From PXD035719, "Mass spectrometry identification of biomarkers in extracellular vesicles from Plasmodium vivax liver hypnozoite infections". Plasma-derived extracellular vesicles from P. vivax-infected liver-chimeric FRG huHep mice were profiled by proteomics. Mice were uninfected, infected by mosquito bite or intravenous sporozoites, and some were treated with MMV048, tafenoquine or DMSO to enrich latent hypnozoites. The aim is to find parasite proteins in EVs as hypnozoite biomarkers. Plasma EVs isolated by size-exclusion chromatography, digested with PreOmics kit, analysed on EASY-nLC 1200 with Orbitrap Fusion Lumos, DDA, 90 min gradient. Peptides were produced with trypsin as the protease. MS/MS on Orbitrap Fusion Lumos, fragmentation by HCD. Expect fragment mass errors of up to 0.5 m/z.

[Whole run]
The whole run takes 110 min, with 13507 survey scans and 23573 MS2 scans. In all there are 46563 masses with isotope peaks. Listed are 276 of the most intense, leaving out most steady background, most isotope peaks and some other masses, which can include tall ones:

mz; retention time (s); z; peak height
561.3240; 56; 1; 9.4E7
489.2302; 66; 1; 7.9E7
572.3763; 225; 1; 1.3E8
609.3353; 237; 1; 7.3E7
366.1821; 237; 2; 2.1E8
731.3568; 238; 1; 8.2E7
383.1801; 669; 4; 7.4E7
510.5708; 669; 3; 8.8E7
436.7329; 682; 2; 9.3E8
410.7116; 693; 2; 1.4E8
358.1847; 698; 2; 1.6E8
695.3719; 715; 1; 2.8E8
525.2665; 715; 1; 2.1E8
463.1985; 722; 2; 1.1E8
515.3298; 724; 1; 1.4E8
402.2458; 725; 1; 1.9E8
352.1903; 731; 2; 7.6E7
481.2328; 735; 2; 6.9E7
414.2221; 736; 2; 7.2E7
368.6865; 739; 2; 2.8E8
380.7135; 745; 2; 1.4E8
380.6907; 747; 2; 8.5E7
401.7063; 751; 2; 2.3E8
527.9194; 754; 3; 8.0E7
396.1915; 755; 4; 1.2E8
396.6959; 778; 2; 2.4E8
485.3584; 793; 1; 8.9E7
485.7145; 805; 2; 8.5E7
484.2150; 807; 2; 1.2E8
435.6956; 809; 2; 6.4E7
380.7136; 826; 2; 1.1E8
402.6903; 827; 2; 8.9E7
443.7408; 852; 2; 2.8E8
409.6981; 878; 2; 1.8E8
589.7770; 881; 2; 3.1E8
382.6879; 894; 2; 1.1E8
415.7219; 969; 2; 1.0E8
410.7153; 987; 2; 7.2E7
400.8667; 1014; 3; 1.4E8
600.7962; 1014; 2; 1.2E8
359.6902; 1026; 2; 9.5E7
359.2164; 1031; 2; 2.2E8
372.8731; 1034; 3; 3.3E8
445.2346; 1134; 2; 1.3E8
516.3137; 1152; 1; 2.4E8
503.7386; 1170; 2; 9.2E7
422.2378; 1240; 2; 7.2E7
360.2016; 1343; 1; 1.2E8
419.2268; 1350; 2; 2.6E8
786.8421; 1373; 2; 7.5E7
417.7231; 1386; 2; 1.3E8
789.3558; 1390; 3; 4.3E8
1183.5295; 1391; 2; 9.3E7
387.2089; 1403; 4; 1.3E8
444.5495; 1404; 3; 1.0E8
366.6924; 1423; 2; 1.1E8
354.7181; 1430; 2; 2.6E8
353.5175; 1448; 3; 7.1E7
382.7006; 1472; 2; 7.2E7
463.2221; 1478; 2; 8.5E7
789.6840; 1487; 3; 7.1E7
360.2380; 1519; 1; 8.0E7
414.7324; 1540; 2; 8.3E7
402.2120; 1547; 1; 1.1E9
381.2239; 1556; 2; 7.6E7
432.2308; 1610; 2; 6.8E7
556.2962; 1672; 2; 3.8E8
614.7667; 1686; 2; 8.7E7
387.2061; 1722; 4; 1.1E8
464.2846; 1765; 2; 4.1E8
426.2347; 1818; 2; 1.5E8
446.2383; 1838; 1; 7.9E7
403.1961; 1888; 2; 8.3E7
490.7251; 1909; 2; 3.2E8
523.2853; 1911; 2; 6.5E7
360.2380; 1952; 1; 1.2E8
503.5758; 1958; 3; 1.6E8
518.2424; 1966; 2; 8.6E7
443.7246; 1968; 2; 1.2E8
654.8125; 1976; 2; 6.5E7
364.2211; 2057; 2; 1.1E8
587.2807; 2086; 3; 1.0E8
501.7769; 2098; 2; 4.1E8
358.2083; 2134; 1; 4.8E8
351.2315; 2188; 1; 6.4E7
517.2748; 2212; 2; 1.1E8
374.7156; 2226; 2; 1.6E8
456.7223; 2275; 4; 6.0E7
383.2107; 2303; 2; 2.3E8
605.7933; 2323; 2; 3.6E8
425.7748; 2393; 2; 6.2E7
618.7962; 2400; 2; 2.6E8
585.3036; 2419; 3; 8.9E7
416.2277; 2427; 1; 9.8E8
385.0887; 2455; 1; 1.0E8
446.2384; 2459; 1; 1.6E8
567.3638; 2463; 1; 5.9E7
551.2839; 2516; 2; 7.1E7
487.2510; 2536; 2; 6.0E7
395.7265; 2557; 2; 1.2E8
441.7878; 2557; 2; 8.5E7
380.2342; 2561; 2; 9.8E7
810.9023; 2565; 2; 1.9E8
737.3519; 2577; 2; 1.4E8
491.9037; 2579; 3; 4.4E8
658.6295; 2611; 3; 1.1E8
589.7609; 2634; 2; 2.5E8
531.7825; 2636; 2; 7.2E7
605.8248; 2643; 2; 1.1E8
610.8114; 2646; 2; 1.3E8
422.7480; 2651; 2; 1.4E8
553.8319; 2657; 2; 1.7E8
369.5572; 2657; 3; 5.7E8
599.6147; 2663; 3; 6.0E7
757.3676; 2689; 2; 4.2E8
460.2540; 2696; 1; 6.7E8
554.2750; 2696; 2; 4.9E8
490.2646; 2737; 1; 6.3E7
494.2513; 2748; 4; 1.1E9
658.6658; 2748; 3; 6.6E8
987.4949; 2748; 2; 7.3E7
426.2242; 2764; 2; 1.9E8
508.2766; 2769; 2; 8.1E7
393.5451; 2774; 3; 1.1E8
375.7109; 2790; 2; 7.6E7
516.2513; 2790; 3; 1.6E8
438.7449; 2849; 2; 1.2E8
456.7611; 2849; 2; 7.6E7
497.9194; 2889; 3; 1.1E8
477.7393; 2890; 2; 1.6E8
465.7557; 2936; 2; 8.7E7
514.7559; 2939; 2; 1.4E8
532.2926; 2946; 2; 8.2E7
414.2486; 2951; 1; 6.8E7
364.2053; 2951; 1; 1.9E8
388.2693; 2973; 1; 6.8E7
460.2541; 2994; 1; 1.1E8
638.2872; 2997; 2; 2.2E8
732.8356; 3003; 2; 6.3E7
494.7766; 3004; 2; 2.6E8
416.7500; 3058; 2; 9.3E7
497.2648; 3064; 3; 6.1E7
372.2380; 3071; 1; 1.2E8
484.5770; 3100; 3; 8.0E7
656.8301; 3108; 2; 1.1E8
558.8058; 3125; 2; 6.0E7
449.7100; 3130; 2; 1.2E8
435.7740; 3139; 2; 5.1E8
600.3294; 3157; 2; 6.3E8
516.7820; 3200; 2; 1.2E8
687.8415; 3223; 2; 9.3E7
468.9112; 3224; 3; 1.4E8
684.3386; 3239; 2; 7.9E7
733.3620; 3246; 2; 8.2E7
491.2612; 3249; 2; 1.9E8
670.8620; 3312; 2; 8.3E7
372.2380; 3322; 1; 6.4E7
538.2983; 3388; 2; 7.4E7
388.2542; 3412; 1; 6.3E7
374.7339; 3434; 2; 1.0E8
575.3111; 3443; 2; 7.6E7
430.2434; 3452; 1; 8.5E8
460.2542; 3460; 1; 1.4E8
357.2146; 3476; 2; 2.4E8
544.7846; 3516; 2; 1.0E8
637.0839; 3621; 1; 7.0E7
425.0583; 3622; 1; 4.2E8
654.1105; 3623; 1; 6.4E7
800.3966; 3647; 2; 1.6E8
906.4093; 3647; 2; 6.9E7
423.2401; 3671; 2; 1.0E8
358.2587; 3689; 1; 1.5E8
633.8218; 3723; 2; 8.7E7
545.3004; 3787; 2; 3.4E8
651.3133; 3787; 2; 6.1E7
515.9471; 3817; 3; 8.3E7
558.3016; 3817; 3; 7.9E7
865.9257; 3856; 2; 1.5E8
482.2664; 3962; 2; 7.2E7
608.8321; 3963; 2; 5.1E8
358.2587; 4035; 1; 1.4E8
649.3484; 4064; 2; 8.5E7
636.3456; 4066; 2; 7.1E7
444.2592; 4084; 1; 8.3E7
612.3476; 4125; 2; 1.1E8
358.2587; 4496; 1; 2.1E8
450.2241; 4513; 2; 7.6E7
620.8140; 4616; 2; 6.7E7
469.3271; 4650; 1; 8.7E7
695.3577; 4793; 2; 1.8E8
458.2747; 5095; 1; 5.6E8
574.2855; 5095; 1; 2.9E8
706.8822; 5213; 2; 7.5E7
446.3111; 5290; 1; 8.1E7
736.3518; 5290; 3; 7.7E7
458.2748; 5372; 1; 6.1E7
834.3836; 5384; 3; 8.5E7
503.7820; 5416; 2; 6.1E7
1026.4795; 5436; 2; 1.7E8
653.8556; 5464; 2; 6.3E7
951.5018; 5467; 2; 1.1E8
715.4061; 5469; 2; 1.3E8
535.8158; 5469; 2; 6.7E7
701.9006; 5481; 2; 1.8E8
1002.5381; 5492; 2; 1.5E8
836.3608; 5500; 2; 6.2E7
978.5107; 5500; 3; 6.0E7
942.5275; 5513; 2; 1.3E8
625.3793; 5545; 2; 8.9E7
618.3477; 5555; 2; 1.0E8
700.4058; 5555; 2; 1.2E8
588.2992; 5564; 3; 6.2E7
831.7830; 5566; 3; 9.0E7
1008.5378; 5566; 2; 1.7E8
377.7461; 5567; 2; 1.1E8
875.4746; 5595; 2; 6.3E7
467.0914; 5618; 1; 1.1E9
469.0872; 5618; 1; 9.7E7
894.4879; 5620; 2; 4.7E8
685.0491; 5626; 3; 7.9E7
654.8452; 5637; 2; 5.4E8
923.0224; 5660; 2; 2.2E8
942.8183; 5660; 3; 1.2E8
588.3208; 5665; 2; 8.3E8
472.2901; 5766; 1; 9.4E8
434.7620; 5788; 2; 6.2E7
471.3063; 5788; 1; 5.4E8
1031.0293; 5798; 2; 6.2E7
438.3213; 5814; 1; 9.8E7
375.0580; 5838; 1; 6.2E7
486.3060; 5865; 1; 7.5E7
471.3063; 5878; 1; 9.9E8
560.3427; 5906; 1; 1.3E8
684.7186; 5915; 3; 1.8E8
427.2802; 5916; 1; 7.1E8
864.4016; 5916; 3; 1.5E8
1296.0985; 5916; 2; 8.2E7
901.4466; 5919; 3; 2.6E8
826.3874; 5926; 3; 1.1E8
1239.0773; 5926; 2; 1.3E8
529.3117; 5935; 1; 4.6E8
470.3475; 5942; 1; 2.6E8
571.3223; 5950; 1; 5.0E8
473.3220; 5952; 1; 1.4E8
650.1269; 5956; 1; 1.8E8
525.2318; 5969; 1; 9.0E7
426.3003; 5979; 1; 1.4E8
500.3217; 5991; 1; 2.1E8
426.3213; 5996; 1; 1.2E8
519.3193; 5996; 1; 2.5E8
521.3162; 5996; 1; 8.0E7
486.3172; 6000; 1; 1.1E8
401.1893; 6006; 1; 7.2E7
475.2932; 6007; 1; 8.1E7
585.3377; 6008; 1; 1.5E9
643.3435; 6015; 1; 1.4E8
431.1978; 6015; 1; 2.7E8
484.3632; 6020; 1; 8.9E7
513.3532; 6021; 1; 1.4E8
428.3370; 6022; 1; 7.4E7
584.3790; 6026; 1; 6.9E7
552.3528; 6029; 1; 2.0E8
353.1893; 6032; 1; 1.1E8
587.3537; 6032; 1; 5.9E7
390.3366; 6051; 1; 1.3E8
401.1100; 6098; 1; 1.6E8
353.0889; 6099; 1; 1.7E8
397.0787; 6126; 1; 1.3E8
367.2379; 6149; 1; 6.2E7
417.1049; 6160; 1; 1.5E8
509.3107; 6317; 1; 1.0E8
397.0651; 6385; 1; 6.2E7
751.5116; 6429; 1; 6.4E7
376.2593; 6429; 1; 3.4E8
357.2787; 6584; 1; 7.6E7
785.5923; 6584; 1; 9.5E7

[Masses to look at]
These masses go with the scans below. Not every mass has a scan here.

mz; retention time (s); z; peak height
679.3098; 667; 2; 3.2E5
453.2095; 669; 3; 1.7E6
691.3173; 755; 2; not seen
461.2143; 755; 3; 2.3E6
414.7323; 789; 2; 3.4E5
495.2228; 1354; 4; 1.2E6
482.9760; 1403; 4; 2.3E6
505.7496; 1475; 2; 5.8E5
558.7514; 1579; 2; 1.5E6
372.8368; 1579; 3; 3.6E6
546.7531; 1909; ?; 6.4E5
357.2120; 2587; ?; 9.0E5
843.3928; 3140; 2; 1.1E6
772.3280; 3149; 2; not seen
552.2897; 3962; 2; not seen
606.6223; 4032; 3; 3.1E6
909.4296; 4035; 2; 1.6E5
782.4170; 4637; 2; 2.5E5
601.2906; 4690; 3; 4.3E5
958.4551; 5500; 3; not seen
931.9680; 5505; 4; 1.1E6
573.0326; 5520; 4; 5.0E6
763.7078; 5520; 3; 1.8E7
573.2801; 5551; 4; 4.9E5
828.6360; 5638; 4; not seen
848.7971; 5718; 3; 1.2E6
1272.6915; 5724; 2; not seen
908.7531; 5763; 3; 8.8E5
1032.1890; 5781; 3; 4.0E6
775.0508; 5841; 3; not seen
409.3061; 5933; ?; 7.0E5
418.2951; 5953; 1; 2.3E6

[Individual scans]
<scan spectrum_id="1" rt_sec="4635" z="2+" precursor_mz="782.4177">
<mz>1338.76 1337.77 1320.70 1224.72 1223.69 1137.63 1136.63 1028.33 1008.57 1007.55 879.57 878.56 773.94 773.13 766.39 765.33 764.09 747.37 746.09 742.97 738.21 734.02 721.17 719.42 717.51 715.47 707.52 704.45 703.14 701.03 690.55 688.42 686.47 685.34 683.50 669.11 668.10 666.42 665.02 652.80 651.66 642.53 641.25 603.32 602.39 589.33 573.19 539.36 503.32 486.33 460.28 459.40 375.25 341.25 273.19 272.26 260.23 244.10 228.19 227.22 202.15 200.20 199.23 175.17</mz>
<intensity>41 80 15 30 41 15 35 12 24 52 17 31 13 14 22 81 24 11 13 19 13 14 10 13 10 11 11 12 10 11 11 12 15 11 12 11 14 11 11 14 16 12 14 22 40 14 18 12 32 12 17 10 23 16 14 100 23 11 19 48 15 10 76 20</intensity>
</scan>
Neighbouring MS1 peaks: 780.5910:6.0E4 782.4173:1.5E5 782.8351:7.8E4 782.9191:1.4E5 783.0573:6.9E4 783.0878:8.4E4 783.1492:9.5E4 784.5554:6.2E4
What it could be: {"ILNSEELYVQDLK": "near certain, 99%"}
Assignments: 199.23 (a2); 227.22 (b2); 260.23 (y2); 341.25 (b3); 375.25 (y3); 486.33 (y4-NH3); 503.32 (y4); 539.36 (b5-H2O); 602.39 (y5); 686.47 (b6); 765.33 (y6); 766.39 (y6 iso1); 878.56 (y7); 879.57 (y7 iso1); 1007.55 (y8); 1008.57 (y8 iso1); 1136.63 (y9); 1137.63 (y9 iso1); 1223.69 (y10); 1224.72 (y10 iso1); 1320.70 (y11-NH3); 1337.77 (y11); 1338.76 (y11 iso1)

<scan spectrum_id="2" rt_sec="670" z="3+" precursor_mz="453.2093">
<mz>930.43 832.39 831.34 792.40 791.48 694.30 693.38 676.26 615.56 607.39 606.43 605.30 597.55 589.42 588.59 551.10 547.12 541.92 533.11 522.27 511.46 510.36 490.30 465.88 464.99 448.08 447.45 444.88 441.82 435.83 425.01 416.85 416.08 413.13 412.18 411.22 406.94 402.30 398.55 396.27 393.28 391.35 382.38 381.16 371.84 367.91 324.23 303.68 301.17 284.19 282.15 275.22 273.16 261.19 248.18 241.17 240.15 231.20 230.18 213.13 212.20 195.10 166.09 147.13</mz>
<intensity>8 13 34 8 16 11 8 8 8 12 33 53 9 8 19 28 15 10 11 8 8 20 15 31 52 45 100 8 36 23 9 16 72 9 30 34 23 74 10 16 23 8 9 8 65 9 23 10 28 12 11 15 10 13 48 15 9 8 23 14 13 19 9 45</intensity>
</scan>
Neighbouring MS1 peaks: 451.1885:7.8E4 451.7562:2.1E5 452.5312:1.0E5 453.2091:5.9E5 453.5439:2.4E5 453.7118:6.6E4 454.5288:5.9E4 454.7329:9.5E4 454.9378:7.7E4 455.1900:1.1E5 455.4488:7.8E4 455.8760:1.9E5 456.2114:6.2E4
What it could be: {"QEGDHGSHVYTK": "near certain, 99%"}
Assignments: 147.13 (y1); 230.18 (a2 or y2-H2O); 240.15 (b2-H2O); 241.17 (b2-NH3); 248.18 (y2); 284.19 (b5++); 324.23 (y5++); 367.91 (y6++ or y10+++); 393.28 (y3-H2O); 396.27 (y7++); 411.22 (y3); 425.01 (b8++); 447.45 (prec-H2O+++); 464.99 (y8++); 510.36 (y4); 511.46 (y4 iso1); 522.27 (y9++); 551.10 (y10++); 615.56 (y11++); 791.48 (y7); 792.40 (y7 iso1)

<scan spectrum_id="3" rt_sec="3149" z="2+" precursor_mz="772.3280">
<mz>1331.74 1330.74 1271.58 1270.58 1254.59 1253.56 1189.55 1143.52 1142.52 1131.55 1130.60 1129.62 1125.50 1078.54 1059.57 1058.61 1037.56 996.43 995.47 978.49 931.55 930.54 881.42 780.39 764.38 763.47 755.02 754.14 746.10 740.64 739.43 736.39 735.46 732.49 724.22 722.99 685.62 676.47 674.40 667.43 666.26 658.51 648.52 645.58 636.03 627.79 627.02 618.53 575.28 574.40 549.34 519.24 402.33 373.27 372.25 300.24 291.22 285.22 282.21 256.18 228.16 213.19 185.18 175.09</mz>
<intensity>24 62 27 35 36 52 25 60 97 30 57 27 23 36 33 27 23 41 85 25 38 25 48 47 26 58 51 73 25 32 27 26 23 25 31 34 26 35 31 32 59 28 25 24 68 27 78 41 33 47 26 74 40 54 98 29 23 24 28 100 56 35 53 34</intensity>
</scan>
What it could be: {"SSVQM[Oxidation]NTNFFHES": "near certain, 99%"}
Assignments: 175.09 (b2); 256.18 (b3-H2O); 372.25 (y3); 402.33 (b4); 519.24 (y4); 549.34 (b5); 636.03 (y10++); 666.26 (y5); 667.43 (y5 iso1); 685.62 (y11++); 736.39 (a7); 763.47 (prec-H2O++); 780.39 (y6); 881.42 (y7); 978.49 (y8-NH3); 995.47 (y8); 996.43 (y8 iso1); 1125.50 (y9-NH3); 1142.52 (y9); 1143.52 (y9 iso1); 1270.58 (y10); 1271.58 (y10 iso1)

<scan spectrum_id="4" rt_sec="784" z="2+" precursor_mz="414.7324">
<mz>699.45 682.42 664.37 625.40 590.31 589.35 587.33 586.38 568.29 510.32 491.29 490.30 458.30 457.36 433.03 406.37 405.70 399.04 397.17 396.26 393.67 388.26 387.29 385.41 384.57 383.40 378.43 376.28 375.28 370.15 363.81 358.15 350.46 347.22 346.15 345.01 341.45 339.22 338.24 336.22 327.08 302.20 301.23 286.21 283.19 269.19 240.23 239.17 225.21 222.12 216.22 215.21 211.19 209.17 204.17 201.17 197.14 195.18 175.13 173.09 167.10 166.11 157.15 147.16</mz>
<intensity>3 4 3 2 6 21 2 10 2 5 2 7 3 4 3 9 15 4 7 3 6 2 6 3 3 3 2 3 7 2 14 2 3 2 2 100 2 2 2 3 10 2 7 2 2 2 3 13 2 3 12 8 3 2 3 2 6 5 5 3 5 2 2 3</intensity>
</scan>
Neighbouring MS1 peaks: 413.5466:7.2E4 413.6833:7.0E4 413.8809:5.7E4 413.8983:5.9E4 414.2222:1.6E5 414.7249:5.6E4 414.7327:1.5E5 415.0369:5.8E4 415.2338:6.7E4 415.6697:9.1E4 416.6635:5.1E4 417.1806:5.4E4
What it could be: {"ELERPGK": "near certain, 99%"}
Assignments: 147.16 (y1); 204.17 (y2); 215.21 (a2); 301.23 (y3); 405.70 (prec-H2O++); 457.36 (y4); 510.32 (b4-H2O); 586.38 (y5); 587.33 (y5 iso1); 664.37 (b6-H2O); 699.45 (y6)

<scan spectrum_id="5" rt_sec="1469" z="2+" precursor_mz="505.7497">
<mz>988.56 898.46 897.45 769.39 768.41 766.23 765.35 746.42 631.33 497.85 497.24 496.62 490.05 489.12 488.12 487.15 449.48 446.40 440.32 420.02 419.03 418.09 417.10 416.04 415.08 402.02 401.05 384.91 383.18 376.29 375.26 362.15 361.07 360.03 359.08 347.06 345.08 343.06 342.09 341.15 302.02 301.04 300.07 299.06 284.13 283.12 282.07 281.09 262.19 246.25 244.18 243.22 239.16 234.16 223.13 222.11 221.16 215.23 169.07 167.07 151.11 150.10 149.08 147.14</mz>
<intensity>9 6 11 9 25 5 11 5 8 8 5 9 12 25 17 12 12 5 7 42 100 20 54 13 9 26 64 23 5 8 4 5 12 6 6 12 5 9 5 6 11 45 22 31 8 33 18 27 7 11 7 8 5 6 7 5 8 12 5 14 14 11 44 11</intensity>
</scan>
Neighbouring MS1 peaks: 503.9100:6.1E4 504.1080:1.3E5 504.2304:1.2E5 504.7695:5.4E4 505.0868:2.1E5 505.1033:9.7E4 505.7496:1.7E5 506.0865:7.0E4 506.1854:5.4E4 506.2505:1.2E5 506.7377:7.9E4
What it could be: {"IEHSFEVK, carrying a sodium ion in place of a proton (+21.982 Da) at an undetermined site": "very likely, 90%"}
Assignments: 147.14 (y1); 215.23 (a2); 243.22 (b2); 246.25 (y2); 384.91 (y6++); 449.48 (y7++); 496.62 (prec-H2O++); 631.33 (y5); 765.35 (b6); 766.23 (b6 iso1); 768.41 (y6); 769.39 (y6 iso1); 897.45 (y7); 898.46 (y7 iso1)

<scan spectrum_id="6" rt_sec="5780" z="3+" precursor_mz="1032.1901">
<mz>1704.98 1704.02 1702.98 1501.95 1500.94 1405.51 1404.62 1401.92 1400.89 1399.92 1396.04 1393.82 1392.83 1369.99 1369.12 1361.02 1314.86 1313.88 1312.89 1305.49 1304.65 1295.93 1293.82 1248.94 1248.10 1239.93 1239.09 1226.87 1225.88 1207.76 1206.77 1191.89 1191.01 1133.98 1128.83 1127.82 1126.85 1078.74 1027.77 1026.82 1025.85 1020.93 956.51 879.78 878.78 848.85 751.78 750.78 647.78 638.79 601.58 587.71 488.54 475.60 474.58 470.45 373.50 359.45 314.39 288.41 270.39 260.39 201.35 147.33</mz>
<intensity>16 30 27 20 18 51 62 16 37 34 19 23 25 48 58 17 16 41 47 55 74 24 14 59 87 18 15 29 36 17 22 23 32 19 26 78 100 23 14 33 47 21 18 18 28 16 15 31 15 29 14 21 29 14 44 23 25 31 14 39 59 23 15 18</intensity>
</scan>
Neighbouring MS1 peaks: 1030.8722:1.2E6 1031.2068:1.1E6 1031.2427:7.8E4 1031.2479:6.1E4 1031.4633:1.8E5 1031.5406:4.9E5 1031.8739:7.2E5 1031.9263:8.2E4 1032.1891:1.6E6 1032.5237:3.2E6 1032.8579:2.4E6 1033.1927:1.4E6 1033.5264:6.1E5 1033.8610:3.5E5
What it could be: none found

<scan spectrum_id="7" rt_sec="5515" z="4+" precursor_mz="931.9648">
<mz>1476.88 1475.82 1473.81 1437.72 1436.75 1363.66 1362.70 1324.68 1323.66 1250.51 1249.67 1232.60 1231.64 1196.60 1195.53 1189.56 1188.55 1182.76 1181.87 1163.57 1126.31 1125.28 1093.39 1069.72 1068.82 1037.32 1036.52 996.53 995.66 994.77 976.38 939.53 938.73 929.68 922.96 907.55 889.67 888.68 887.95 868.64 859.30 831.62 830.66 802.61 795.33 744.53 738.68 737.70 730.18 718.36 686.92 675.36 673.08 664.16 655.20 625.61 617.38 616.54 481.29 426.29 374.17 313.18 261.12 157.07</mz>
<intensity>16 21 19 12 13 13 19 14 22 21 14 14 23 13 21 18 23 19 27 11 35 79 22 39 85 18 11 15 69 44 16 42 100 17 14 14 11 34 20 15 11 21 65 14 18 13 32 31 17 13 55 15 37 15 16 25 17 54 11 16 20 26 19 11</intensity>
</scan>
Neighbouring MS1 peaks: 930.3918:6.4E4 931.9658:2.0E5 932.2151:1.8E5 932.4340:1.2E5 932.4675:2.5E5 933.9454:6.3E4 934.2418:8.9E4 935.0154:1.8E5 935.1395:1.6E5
What it could be: {"AQGSHPELSSPASILIM[Oxidation]LTDGEPTEGETDRSQILK via the M+1 peak": "very likely, 90%"}
Assignments: 481.29 (b5); 625.61 (b13++); 737.70 (y13++); 738.68 (b15++); 744.53 (y6); 830.66 (y15++); 859.30 (y7 or b17-H2O++); 868.64 (b17++); 887.95 (y16++); 907.55 (b9); 929.68 (y17-H2O++); 938.73 (y17++); 976.38 (b10-H2O); 994.77 (y18++); 1068.82 (y19++); 1125.28 (y20++); 1181.87 (y21++); 1231.64 (b13-H2O); 1249.67 (b13); 1362.70 (b14); 1363.66 (b14 iso1); 1473.81 (y13); 1475.82 (b15); 1476.88 (b15 iso1)

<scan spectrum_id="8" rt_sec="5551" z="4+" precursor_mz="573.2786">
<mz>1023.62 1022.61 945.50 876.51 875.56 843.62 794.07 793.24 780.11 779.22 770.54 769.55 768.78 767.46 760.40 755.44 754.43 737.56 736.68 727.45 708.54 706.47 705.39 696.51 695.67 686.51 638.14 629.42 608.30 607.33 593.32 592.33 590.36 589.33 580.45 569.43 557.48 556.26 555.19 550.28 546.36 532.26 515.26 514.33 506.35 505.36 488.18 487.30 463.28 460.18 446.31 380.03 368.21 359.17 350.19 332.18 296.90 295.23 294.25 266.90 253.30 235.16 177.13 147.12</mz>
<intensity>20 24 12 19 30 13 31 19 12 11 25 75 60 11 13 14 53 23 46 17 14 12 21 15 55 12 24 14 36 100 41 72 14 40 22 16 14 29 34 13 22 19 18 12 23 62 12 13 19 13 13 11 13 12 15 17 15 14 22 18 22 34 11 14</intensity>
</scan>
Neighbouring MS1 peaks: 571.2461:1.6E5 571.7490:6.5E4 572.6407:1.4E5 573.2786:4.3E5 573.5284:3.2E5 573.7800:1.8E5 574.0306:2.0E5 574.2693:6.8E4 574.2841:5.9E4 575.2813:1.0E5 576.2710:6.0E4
What it could be: {"HPDLSGFFDN[Deamidated]HFGLISPNFK": "very likely, 95%"}
Assignments: 147.12 (y1); 235.16 (b2); 253.30 (y4++); 294.25 (y2); 296.90 (y5++); 332.18 (b3-H2O); 350.19 (b3); 463.28 (b4); 487.30 (y4-H2O); 505.36 (y4); 506.35 (y4 iso1); 532.26 (b5-H2O); 550.28 (b5); 580.45 (y10++); 589.33 (b6-H2O); 590.36 (b6-H2O iso1); 592.33 (y5); 607.33 (b6); 608.30 (b6 iso1); 638.14 (y11++); 695.67 (y12++); 705.39 (y6); 706.47 (y6 iso1); 708.54 (b12++); 736.68 (b13++); 754.43 (b7); 755.44 (b7 iso1); 768.78 (y13++); 875.56 (y8); 876.51 (y8 iso1); 1022.61 (y9); 1023.62 (y9 iso1)

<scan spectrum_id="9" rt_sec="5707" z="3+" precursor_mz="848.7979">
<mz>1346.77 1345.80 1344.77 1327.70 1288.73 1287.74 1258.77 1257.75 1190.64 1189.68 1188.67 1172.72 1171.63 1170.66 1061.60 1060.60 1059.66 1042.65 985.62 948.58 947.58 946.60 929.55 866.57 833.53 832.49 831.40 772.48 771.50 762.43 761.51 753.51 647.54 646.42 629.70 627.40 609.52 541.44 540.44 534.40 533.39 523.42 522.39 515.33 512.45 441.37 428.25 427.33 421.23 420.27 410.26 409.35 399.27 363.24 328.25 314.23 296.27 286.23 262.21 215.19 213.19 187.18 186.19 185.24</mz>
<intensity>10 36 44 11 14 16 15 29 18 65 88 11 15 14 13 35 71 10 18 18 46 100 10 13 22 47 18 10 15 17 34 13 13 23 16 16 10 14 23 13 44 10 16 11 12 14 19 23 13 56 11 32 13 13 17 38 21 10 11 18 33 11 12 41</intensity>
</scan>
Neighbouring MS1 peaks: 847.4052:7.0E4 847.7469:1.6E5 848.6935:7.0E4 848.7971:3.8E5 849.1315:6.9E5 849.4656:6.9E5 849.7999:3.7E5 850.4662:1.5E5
What it could be: {"LVTLLSGSLTSQGVELNADILGTDK": "near certain, 99%"}
Assignments: 185.24 (a2); 213.19 (b2); 262.21 (y2); 286.23 (a3); 296.27 (b3-H2O); 314.23 (b3); 363.24 (y3); 409.35 (b4-H2O); 410.26 (b4-H2O iso1); 420.27 (y4); 421.23 (y4 iso1); 427.33 (b4); 512.45 (a5); 515.33 (y5-H2O); 522.39 (b5-H2O); 533.39 (y5); 534.40 (y5 iso1); 540.44 (b5); 609.52 (b6-H2O); 627.40 (b6); 629.70 (b13++); 646.42 (y6); 647.54 (y6 iso1); 753.51 (b8-H2O); 761.51 (y7); 762.43 (y7 iso1); 771.50 (b8); 831.40 (y16++); 832.49 (y8); 833.53 (y8 iso1); 866.57 (b9-H2O); 929.55 (y9-NH3); 946.60 (y9); 947.58 (y9 iso1); 985.62 (b10); 1059.66 (y10); 1060.60 (y10 iso1); 1170.66 (y11-H2O); 1171.63 (y11-NH3); 1172.72 (y11-NH3 iso1); 1188.67 (y11); 1189.68 (y11 iso1); 1257.75 (b13); 1258.77 (b13 iso1); 1287.74 (y12); 1288.73 (y12 iso1); 1327.70 (y13-NH3); 1344.77 (y13); 1345.80 (y13 iso1)

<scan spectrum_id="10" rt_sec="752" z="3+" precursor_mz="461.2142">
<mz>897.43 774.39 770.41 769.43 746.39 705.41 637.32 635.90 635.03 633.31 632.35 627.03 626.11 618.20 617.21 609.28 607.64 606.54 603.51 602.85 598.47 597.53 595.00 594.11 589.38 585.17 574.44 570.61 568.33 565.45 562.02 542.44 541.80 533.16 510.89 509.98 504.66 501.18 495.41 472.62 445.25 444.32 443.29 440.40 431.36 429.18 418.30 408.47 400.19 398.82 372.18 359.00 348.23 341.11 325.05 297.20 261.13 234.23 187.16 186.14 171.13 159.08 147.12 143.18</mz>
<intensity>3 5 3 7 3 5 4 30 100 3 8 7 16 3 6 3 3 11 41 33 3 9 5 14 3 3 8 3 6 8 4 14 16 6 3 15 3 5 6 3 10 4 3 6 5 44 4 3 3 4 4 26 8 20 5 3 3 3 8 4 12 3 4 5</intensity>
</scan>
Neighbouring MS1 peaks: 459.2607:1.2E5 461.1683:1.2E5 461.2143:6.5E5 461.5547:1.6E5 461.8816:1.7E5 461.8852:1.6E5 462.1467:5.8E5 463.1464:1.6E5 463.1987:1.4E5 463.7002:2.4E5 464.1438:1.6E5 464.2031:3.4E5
What it could be: {"IGEGQQHHM[Oxidation]GGSK": "near certain, 99%"}
Assignments: 143.18 (a2); 147.12 (y1); 171.13 (b2); 234.23 (y2); 348.23 (y4); 444.32 (b8++); 495.41 (y5); 541.80 (y10++); 597.53 (y11-H2O++); 606.54 (y11++); 632.35 (y6); 633.31 (y6 iso1); 635.03 (y12++); 769.43 (y7); 770.41 (y7 iso1); 897.43 (y8)

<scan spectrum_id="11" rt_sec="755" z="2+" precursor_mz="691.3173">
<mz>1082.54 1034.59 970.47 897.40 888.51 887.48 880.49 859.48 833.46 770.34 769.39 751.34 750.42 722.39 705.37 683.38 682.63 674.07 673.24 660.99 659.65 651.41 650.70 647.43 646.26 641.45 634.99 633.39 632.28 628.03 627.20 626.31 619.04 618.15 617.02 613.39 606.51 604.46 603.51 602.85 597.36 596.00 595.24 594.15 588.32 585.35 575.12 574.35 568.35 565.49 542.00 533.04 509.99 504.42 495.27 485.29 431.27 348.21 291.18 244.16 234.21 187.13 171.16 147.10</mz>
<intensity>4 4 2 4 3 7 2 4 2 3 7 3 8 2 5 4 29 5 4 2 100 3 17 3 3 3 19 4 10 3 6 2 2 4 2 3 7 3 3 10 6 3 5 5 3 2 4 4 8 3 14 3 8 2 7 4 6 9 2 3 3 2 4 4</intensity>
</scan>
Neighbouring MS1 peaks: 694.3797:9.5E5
The same neutral mass as scan 10, at another charge and at about the same time. Shared peaks include that scan's y2, y4, y5, y6, y7, y8, y10++ and y12++.
What it could be: {"IGEGQQHHM[Oxidation]GGSK": "near certain, 99%"}
Assignments: 147.10 (y1); 171.16 (b2); 234.21 (y2); 291.18 (y3); 348.21 (y4); 485.29 (b5); 495.27 (y5); 542.00 (y10++); 585.35 (a6); 613.39 (b6); 632.28 (y6); 633.39 (y6 iso1); 634.99 (y12++); 682.63 (prec-H2O++); 722.39 (a7); 750.42 (b7); 769.39 (y7); 770.34 (y7 iso1); 859.48 (a8); 880.49 (y8-NH3); 887.48 (b8); 888.51 (b8 iso1); 897.40 (y8); 1034.59 (b9); 1082.54 (y10)

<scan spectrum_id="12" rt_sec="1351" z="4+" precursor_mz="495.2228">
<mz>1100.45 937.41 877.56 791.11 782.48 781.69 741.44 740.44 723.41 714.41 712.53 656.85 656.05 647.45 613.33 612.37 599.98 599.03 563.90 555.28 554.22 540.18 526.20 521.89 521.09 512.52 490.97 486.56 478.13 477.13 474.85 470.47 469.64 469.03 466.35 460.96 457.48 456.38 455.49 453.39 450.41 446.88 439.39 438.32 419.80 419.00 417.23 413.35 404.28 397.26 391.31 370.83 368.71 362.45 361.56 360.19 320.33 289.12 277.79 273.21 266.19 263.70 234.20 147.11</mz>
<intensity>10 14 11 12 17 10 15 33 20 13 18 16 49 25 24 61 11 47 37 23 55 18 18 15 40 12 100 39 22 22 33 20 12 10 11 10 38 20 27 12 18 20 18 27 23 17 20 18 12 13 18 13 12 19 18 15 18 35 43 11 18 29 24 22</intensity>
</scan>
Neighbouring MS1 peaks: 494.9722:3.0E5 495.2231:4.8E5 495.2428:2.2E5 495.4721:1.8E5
What it could be: {"C[+45.9877]HAGHLN[+0.9840]GVYHQGGTYSK via the M+2 peak": "likely, 80%", "C[+45.9877]HAGHLNGVYHQGGTYSK via the M+3 peak": "long shot, 5%"}
Either deamidation, or the instrument picked a heavier isotope.
Assignments (first sequence): 147.11 (y1); 234.20 (y2); 370.83 (y7++); 397.26 (y3); 469.03 (b9++); 474.85 (b13+++); 521.09 (y9++); 555.28 (y5); 563.90 (y16+++); 599.03 (y11++); 612.37 (y6); 613.33 (y6 iso1); 656.05 (y12++); 723.41 (y7-NH3); 740.44 (y7); 741.44 (y7 iso1); 781.69 (y14++ or b15-H2O++); 877.56 (y8)

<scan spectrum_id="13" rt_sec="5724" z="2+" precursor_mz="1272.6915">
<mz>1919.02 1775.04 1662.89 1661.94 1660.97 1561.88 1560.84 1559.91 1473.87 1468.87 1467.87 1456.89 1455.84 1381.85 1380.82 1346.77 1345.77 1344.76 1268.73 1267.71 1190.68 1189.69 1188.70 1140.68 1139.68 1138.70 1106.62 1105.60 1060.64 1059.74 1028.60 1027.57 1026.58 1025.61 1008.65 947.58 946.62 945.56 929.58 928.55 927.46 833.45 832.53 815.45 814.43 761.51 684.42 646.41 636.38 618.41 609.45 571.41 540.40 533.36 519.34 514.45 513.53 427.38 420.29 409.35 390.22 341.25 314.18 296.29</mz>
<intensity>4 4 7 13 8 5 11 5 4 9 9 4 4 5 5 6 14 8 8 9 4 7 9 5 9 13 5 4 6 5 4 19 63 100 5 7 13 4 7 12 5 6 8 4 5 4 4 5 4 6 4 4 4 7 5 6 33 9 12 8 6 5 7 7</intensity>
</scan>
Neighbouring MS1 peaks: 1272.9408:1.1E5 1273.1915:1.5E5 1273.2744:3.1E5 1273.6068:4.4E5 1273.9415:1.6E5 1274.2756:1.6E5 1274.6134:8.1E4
Same neutral mass as scan 9, in a different charge state and at about the same time. Recurring here: that scan's y4, y5, y6, y7, y8, y9, y11 and y13.
What it could be: {"LVTLLSGSLTSQGVELNADILGTDK": "near certain, 99%"}
Assignments: 296.29 (b3-H2O); 314.18 (b3); 409.35 (b4-H2O); 420.29 (y4); 427.38 (b4); 533.36 (y5); 540.40 (b5); 609.45 (b6-H2O); 646.41 (y6); 684.42 (b7); 761.51 (y7); 814.43 (y8-H2O); 832.53 (y8); 928.55 (y9-H2O); 946.62 (y9); 947.58 (y9 iso1); 1188.70 (y11); 1189.69 (y11 iso1); 1344.76 (y13); 1455.84 (y14-NH3); 1456.89 (y14-NH3 iso1); 1467.87 (b15-H2O); 1559.91 (y15); 1660.97 (y16)

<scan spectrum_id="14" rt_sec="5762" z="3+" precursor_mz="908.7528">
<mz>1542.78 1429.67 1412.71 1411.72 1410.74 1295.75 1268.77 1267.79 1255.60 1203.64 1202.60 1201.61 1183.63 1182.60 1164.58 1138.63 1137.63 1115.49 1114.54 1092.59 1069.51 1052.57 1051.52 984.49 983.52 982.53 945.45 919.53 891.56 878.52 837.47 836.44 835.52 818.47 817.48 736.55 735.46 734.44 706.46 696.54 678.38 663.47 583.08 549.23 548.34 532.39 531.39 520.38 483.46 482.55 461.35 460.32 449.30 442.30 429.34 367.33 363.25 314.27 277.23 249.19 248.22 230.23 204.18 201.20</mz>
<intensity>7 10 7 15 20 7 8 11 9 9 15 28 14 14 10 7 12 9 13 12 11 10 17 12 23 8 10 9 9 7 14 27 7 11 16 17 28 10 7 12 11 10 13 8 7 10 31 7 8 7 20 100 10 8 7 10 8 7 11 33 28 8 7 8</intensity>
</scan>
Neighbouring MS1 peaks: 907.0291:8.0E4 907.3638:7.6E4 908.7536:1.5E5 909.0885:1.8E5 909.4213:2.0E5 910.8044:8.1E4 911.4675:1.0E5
What it could be: {"YLGDVDATM[Oxidation]SILDISMM[Oxidation]TGFAPDTK": "very likely, 95%"}
Assignments: 230.23 (y2-H2O); 248.22 (y2); 249.19 (a2); 277.23 (b2); 363.25 (y3); 442.30 (y4-H2O); 449.30 (b4); 460.32 (y4); 461.35 (y4 iso1); 520.38 (a5); 531.39 (y5); 532.39 (y5 iso1); 548.34 (b5); 663.47 (b6); 678.38 (y6); 734.44 (b7); 735.46 (y7); 736.55 (y7 iso1); 817.48 (b8-H2O); 835.52 (b8); 836.44 (y8); 837.47 (y8 iso1); 982.53 (b9); 983.52 (y9); 984.49 (y9 iso1); 1051.52 (b10-H2O); 1052.57 (b10-H2O iso1); 1069.51 (b10); 1114.54 (y10); 1115.49 (y10 iso1); 1164.58 (b11-H2O); 1182.60 (b11); 1183.63 (y11-H2O); 1201.61 (y11); 1202.60 (y11 iso1); 1295.75 (b12); 1410.74 (b13); 1411.72 (b13 iso1); 1429.67 (y13); 1542.78 (y14)

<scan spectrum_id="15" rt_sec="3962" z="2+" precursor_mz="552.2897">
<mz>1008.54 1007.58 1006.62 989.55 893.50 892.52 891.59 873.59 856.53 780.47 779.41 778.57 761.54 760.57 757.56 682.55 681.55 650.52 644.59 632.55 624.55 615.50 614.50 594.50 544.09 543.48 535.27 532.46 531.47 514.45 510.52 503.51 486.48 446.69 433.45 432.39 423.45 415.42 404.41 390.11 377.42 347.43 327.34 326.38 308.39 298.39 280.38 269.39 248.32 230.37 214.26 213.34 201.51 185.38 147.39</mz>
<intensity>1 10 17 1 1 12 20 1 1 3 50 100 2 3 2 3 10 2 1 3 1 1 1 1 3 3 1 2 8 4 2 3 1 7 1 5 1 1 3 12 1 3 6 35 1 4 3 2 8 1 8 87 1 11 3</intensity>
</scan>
What it could be: {"PDLPGNYVTK": "near certain, 99%"}
Assignments: 147.39 (y1); 185.38 (a2); 213.34 (b2); 248.32 (y2); 298.39 (a3); 326.38 (b3); 347.43 (y3); 390.11 (y7++); 446.69 (y8++); 510.52 (y4); 543.48 (prec-H2O++); 681.55 (y6); 682.55 (y6 iso1); 757.56 (b7); 760.57 (y7-H2O); 778.57 (y7); 779.41 (y7 iso1); 891.59 (y8); 892.52 (y8 iso1); 1006.62 (y9); 1007.58 (y9 iso1)

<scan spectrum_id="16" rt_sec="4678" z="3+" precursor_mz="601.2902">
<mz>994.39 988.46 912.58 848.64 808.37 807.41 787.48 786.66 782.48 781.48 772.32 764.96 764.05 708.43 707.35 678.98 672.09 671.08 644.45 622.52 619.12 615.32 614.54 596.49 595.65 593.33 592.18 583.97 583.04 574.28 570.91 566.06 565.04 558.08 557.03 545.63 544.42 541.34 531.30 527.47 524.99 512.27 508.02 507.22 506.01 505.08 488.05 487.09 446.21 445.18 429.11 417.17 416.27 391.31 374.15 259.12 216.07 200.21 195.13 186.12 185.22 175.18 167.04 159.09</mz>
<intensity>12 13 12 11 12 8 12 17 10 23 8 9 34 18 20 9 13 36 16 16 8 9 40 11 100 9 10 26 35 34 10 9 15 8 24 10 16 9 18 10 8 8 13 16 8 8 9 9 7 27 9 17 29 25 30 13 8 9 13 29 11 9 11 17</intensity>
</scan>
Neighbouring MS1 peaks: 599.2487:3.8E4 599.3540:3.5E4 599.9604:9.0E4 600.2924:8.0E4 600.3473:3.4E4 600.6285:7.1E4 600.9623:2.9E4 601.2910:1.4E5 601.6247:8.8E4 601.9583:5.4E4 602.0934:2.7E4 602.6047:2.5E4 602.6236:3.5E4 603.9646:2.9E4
What it could be: {"QM[Oxidation]DAIDVTMHLDQLR": "near certain, 99%"}
Assignments: 175.18 (y1); 259.12 (b2-NH3); 374.15 (b3-NH3); 391.31 (y6++ or b3); 416.27 (y3); 445.18 (b4-NH3); 446.21 (b4-NH3 iso1); 507.22 (y8++); 531.30 (y4); 557.03 (y9++); 570.91 (b10-H2O++); 595.65 (prec-H2O+++); 614.54 (y10++); 644.45 (y5); 671.08 (y11++); 764.05 (y13++); 772.32 (b7-NH3); 781.48 (y6); 782.48 (y6 iso1); 912.58 (y7)

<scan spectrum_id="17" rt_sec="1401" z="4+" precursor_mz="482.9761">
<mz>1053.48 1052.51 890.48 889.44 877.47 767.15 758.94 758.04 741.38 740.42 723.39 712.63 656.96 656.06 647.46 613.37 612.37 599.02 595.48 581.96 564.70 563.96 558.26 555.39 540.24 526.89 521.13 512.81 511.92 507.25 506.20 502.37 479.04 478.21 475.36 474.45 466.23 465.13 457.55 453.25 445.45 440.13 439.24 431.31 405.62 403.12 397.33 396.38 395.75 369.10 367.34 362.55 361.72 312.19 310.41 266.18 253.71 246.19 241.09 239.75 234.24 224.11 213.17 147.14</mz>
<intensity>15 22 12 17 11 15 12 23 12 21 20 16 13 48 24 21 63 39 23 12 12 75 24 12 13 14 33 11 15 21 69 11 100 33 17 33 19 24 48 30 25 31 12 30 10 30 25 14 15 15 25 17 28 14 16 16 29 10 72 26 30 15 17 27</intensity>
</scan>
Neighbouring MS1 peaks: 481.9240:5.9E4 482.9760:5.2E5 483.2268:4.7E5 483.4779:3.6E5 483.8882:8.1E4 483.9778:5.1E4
What it could be: {"CHAGHLNGVYHQGGTYSK": "very likely, 90%"}
Assignments: 147.14 (y1); 213.17 (a2); 234.24 (y2); 241.09 (b2); 253.71 (b5++); 310.41 (b6++); 312.19 (b3); 367.34 (b7++); 369.10 (b4); 395.75 (b8++); 397.33 (y3); 440.13 (b12+++); 445.45 (b9++); 506.20 (b5); 507.25 (b5 iso1); 511.92 (y9-H2O++ or b15+++); 521.13 (y9++ or y14+++); 526.89 (b10++); 555.39 (y5); 563.96 (y16+++); 595.48 (b11++); 599.02 (y11++); 612.37 (y6); 613.37 (y6 iso1); 656.06 (y12++); 712.63 (y13++); 723.39 (y7-NH3); 740.42 (y7); 741.38 (y7 iso1); 758.04 (b15-H2O++); 767.15 (b15++); 877.47 (y8); 889.44 (b9); 890.48 (b9 iso1); 1052.51 (b10); 1053.48 (b10 iso1)

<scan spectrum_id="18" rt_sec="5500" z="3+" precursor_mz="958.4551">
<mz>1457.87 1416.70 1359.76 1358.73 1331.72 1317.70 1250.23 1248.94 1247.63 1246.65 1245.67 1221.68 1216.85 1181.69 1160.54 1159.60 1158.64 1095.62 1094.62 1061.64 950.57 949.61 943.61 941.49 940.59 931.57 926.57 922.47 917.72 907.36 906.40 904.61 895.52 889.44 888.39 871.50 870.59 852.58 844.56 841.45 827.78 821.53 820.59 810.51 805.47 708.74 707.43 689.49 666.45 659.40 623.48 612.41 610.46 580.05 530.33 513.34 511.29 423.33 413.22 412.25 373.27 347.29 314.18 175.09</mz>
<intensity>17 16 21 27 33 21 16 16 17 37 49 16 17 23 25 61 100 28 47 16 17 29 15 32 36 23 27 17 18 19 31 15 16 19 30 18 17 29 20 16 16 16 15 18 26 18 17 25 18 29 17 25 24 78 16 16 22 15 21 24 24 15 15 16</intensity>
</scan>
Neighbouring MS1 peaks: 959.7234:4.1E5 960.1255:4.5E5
What it could be: {"ETTDTEQTPGQEVVLSPGSFM[Oxidation]SITFR": "very likely, 90%", "ETTDTEQTPGQEVVLSPGTFM[Oxidation]SVTFR": "long shot, 10%"}
More than one sequence is compatible with the scan.
Assignments (first sequence): 175.09 (y1); 314.18 (b3-H2O); 423.33 (y3); 530.33 (b5-H2O); 580.05 (y10++); 623.48 (y5 or y11++); 659.40 (b6-H2O or b12++); 708.74 (b13++); 805.47 (b7); 888.39 (b8-H2O); 906.40 (b8); 907.36 (b8 iso1); 926.57 (b18-H2O++); 1061.64 (y9); 1158.64 (y10); 1159.60 (y10 iso1); 1245.67 (y11); 1246.65 (y11 iso1); 1317.70 (b12); 1358.73 (y12); 1359.76 (y12 iso1); 1416.70 (b13); 1457.87 (y13)

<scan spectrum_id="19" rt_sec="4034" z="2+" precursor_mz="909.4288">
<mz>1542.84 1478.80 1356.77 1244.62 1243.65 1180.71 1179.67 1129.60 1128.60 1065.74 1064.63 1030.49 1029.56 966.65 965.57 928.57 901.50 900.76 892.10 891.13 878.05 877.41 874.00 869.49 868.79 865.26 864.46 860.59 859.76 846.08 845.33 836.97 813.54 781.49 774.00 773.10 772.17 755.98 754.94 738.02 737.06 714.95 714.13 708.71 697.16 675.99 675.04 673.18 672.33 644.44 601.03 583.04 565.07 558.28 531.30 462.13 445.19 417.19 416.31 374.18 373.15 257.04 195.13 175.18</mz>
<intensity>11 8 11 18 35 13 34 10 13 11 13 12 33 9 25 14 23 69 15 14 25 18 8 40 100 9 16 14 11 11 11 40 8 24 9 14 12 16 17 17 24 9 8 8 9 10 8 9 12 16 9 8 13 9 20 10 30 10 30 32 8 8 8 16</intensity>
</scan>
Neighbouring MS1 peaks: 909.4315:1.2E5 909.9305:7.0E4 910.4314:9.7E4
Compared with scan 16, this peptide measures about 15.99 Da heavier. The peaks in common include scan 16's y1, y3, y4, y5 and y6. Moved by the same mass, divided by the ion's charge: that scan's y7 to 928.57, y9++ to 565.07, y13++ to 772.17.
What it could be: {"QM[Oxidation]DAIDVTM[Oxidation]HLDQLR": "near certain, 99%"}
Assignments: 175.18 (y1); 373.15 (b3-H2O); 374.18 (b3-NH3); 416.31 (y3); 417.19 (y3 iso1); 445.19 (b4-NH3); 462.13 (b4); 531.30 (y4); 558.28 (b5-NH3); 565.07 (y9++); 644.44 (y5); 672.33 (b6-H2O); 772.17 (y13++); 781.49 (y6); 900.76 (prec-H2O++); 928.57 (y7); 1029.56 (y8); 1030.49 (y8 iso1); 1128.60 (y9); 1129.60 (y9 iso1); 1243.65 (y10); 1244.62 (y10 iso1); 1356.77 (y11); 1542.84 (y13)

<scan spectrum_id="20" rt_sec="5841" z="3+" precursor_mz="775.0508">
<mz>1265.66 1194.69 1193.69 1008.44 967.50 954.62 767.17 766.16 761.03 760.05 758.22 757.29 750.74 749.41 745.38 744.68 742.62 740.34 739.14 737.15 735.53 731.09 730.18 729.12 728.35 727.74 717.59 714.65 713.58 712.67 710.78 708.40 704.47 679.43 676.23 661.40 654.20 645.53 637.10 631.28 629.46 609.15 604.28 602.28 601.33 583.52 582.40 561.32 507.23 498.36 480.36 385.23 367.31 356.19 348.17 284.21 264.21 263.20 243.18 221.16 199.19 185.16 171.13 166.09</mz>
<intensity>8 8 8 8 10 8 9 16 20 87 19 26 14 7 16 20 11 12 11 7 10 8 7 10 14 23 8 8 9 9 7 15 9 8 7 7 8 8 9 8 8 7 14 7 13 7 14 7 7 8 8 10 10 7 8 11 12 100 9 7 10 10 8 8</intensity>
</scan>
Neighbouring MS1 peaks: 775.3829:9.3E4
What it could be: {"AVLTIDETGTEAAAATVFEAVPM[Oxidation]": "likely, 80%", "AVLTIDETGTEAAAATVFEAVP[Oxidation]M": "long shot, 10%"}
Localization is not certain.
Assignments (first sequence): 166.09 (y1); 171.13 (b2); 263.20 (y2); 284.21 (b3); 367.31 (b4-H2O); 385.23 (b4); 480.36 (b5-H2O); 498.36 (b5); 601.33 (b12++); 637.10 (b13++); 742.62 (b7); 749.41 (b16-H2O++); 1193.69 (y12)

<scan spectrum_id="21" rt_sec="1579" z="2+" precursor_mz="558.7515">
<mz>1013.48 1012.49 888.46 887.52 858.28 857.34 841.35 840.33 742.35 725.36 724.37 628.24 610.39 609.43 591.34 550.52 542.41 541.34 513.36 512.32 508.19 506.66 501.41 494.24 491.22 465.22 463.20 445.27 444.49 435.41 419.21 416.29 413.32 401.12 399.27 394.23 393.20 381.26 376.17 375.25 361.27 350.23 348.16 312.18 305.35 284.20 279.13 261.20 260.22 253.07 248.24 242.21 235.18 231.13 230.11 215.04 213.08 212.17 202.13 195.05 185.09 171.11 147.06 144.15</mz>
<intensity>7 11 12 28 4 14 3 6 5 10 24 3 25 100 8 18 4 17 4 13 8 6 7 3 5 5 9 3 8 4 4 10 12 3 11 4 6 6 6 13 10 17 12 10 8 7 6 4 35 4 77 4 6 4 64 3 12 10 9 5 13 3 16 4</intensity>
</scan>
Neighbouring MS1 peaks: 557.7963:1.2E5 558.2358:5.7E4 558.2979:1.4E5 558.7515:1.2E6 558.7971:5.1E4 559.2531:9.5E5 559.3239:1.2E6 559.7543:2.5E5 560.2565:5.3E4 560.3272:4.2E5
What it could be: {"DNYDPHDLK": "near certain, 99%"}
Assignments: 147.06 (y1); 202.13 (a2); 212.17 (b2-H2O); 213.08 (b2-NH3); 230.11 (b2); 242.21 (y2-H2O); 260.22 (y2); 305.35 (y5++); 375.25 (y3); 393.20 (b3); 444.49 (y7++); 491.22 (b4-NH3); 494.24 (y4-H2O); 501.41 (y8++); 508.19 (b4); 512.32 (y4); 513.36 (y4 iso1); 591.34 (y5-H2O); 609.43 (y5); 610.39 (y5 iso1); 724.37 (y6); 725.36 (y6 iso1); 742.35 (b6); 840.33 (b7-NH3); 841.35 (b7-NH3 iso1); 857.34 (b7); 858.28 (b7 iso1); 887.52 (y7); 888.46 (y7 iso1)

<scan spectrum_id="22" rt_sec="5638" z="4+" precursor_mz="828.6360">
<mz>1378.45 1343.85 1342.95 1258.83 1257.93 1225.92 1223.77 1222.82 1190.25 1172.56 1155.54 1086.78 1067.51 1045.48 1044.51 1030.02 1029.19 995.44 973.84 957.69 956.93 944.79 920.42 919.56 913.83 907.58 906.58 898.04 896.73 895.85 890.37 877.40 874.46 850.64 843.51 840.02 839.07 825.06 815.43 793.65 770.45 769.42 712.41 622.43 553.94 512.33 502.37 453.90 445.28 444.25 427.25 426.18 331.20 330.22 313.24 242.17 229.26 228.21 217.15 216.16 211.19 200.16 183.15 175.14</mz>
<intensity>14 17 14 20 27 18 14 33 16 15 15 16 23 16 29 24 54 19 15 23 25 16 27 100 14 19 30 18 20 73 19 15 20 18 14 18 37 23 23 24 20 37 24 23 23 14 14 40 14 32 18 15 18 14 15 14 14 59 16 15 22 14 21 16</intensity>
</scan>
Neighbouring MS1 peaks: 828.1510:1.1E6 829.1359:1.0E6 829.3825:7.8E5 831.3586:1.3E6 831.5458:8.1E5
What it could be: {"LNTDIAGLASAIDM[Oxidation]STNYNSDSLHFSNVFR with a sodium ion in place of a proton (+21.982 Da); the site is not settled": "very likely, 90%"}
Assignments: 175.14 (y1); 200.16 (a2); 211.19 (b2-NH3 or y3++); 228.21 (b2); 427.25 (b4-NH3); 444.25 (b4); 453.90 (y7++); 553.94 (y9++); 622.43 (y5); 769.42 (y6); 770.45 (y6 iso1); 793.65 (y13++); 815.43 (y21+++); 839.07 (y22+++); 850.64 (y14++); 895.85 (y24+++); 906.58 (y7); 907.58 (y7 iso1); 919.56 (y25+++); 944.79 (y16++); 995.44 (y27+++); 1029.19 (y28+++); 1086.78 (y18++); 1257.93 (y22++); 1342.95 (y24++); 1378.45 (y25++)

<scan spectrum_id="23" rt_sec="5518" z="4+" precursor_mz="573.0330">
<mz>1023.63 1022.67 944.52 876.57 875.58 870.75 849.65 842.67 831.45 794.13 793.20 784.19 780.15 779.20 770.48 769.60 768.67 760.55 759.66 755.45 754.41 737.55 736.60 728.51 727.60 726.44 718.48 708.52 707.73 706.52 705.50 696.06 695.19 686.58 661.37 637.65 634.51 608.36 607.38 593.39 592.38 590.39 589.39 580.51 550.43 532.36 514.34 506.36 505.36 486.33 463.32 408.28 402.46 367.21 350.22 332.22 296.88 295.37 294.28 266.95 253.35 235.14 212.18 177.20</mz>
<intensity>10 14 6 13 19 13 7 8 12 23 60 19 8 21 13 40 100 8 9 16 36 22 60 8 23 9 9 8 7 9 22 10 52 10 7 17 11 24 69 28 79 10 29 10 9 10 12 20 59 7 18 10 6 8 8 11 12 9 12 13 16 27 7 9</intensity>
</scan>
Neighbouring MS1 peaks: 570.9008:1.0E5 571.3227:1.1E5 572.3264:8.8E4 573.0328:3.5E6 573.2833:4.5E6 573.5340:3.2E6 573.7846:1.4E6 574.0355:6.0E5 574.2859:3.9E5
Compared with scan 8, this peptide measures about 0.98 Da lighter. Shared peaks include that scan's y5++, y6, y8, y9, y10++, y11++, y12++ and y13++.
What it could be: {"HPDLSGFFDNHFGLISPNFK": "near certain, 99%"}
Assignments: 235.14 (b2); 253.35 (y4++); 294.28 (y2); 296.88 (y5++); 332.22 (b3-H2O); 350.22 (b3); 408.28 (y3); 463.32 (b4); 505.36 (y4); 506.36 (y4 iso1); 532.36 (b5-H2O); 550.43 (b5); 580.51 (y10++); 589.39 (b6-H2O); 590.39 (b6-H2O iso1); 592.38 (y5); 593.39 (y5 iso1); 607.38 (b6); 608.36 (b6 iso1); 634.51 (b11++); 637.65 (y11++); 695.19 (y12++); 705.50 (y6); 706.52 (y6 iso1); 726.44 (a7); 727.60 (b13-H2O++); 736.60 (b13++); 754.41 (b7); 755.45 (b7 iso1); 768.67 (y13++); 793.20 (b14++); 849.65 (b15++); 870.75 (y15++); 875.58 (y8); 876.57 (y8 iso1); 1022.67 (y9); 1023.63 (y9 iso1)

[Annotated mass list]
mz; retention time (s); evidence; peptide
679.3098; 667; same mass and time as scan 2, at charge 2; QEGDHGSHVYTK
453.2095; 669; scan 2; QEGDHGSHVYTK
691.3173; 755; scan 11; IGEGQQHHM[Oxidation]GGSK
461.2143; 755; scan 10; IGEGQQHHM[Oxidation]GGSK
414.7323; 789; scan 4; ELERPGK
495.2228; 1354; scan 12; C[+45.9877]HAGHLN[+0.9840]GVYHQGGTYSK via the M+2 peak (uncertain)
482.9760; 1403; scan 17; CHAGHLNGVYHQGGTYSK
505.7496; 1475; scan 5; IEHSFEVK with a sodium ion in place of a proton (+21.982 Da) (unlocalised)
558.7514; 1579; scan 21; DNYDPHDLK
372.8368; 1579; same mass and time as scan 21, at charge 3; DNYDPHDLK
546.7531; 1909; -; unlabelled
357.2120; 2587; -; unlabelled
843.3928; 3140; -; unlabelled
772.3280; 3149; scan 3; SSVQM[Oxidation]NTNFFHES
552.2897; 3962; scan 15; PDLPGNYVTK
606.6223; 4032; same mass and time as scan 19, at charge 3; QM[Oxidation]DAIDVTM[Oxidation]HLDQLR
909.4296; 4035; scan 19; QM[Oxidation]DAIDVTM[Oxidation]HLDQLR
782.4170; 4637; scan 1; ILNSEELYVQDLK
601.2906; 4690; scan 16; QM[Oxidation]DAIDVTMHLDQLR
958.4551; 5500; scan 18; ETTDTEQTPGQEVVLSPGSFM[Oxidation]SITFR
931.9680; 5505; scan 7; AQGSHPELSSPASILIM[Oxidation]LTDGEPTEGETDRSQILK via the M+1 peak
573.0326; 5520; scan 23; HPDLSGFFDNHFGLISPNFK
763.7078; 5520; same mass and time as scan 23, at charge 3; HPDLSGFFDNHFGLISPNFK
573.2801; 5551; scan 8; HPDLSGFFDN[Deamidated]HFGLISPNFK
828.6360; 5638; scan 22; LNTDIAGLASAIDM[Oxidation]STNYNSDSLHFSNVFR and a sodium ion in place of a proton (+21.982 Da), position not fixed by the fragments
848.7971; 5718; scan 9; LVTLLSGSLTSQGVELNADILGTDK
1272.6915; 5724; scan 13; LVTLLSGSLTSQGVELNADILGTDK
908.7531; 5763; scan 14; YLGDVDATM[Oxidation]SILDISMM[Oxidation]TGFAPDTK
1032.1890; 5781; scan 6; unlabelled
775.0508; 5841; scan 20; AVLTIDETGTEAAAATVFEAVPM[Oxidation] (site uncertain)
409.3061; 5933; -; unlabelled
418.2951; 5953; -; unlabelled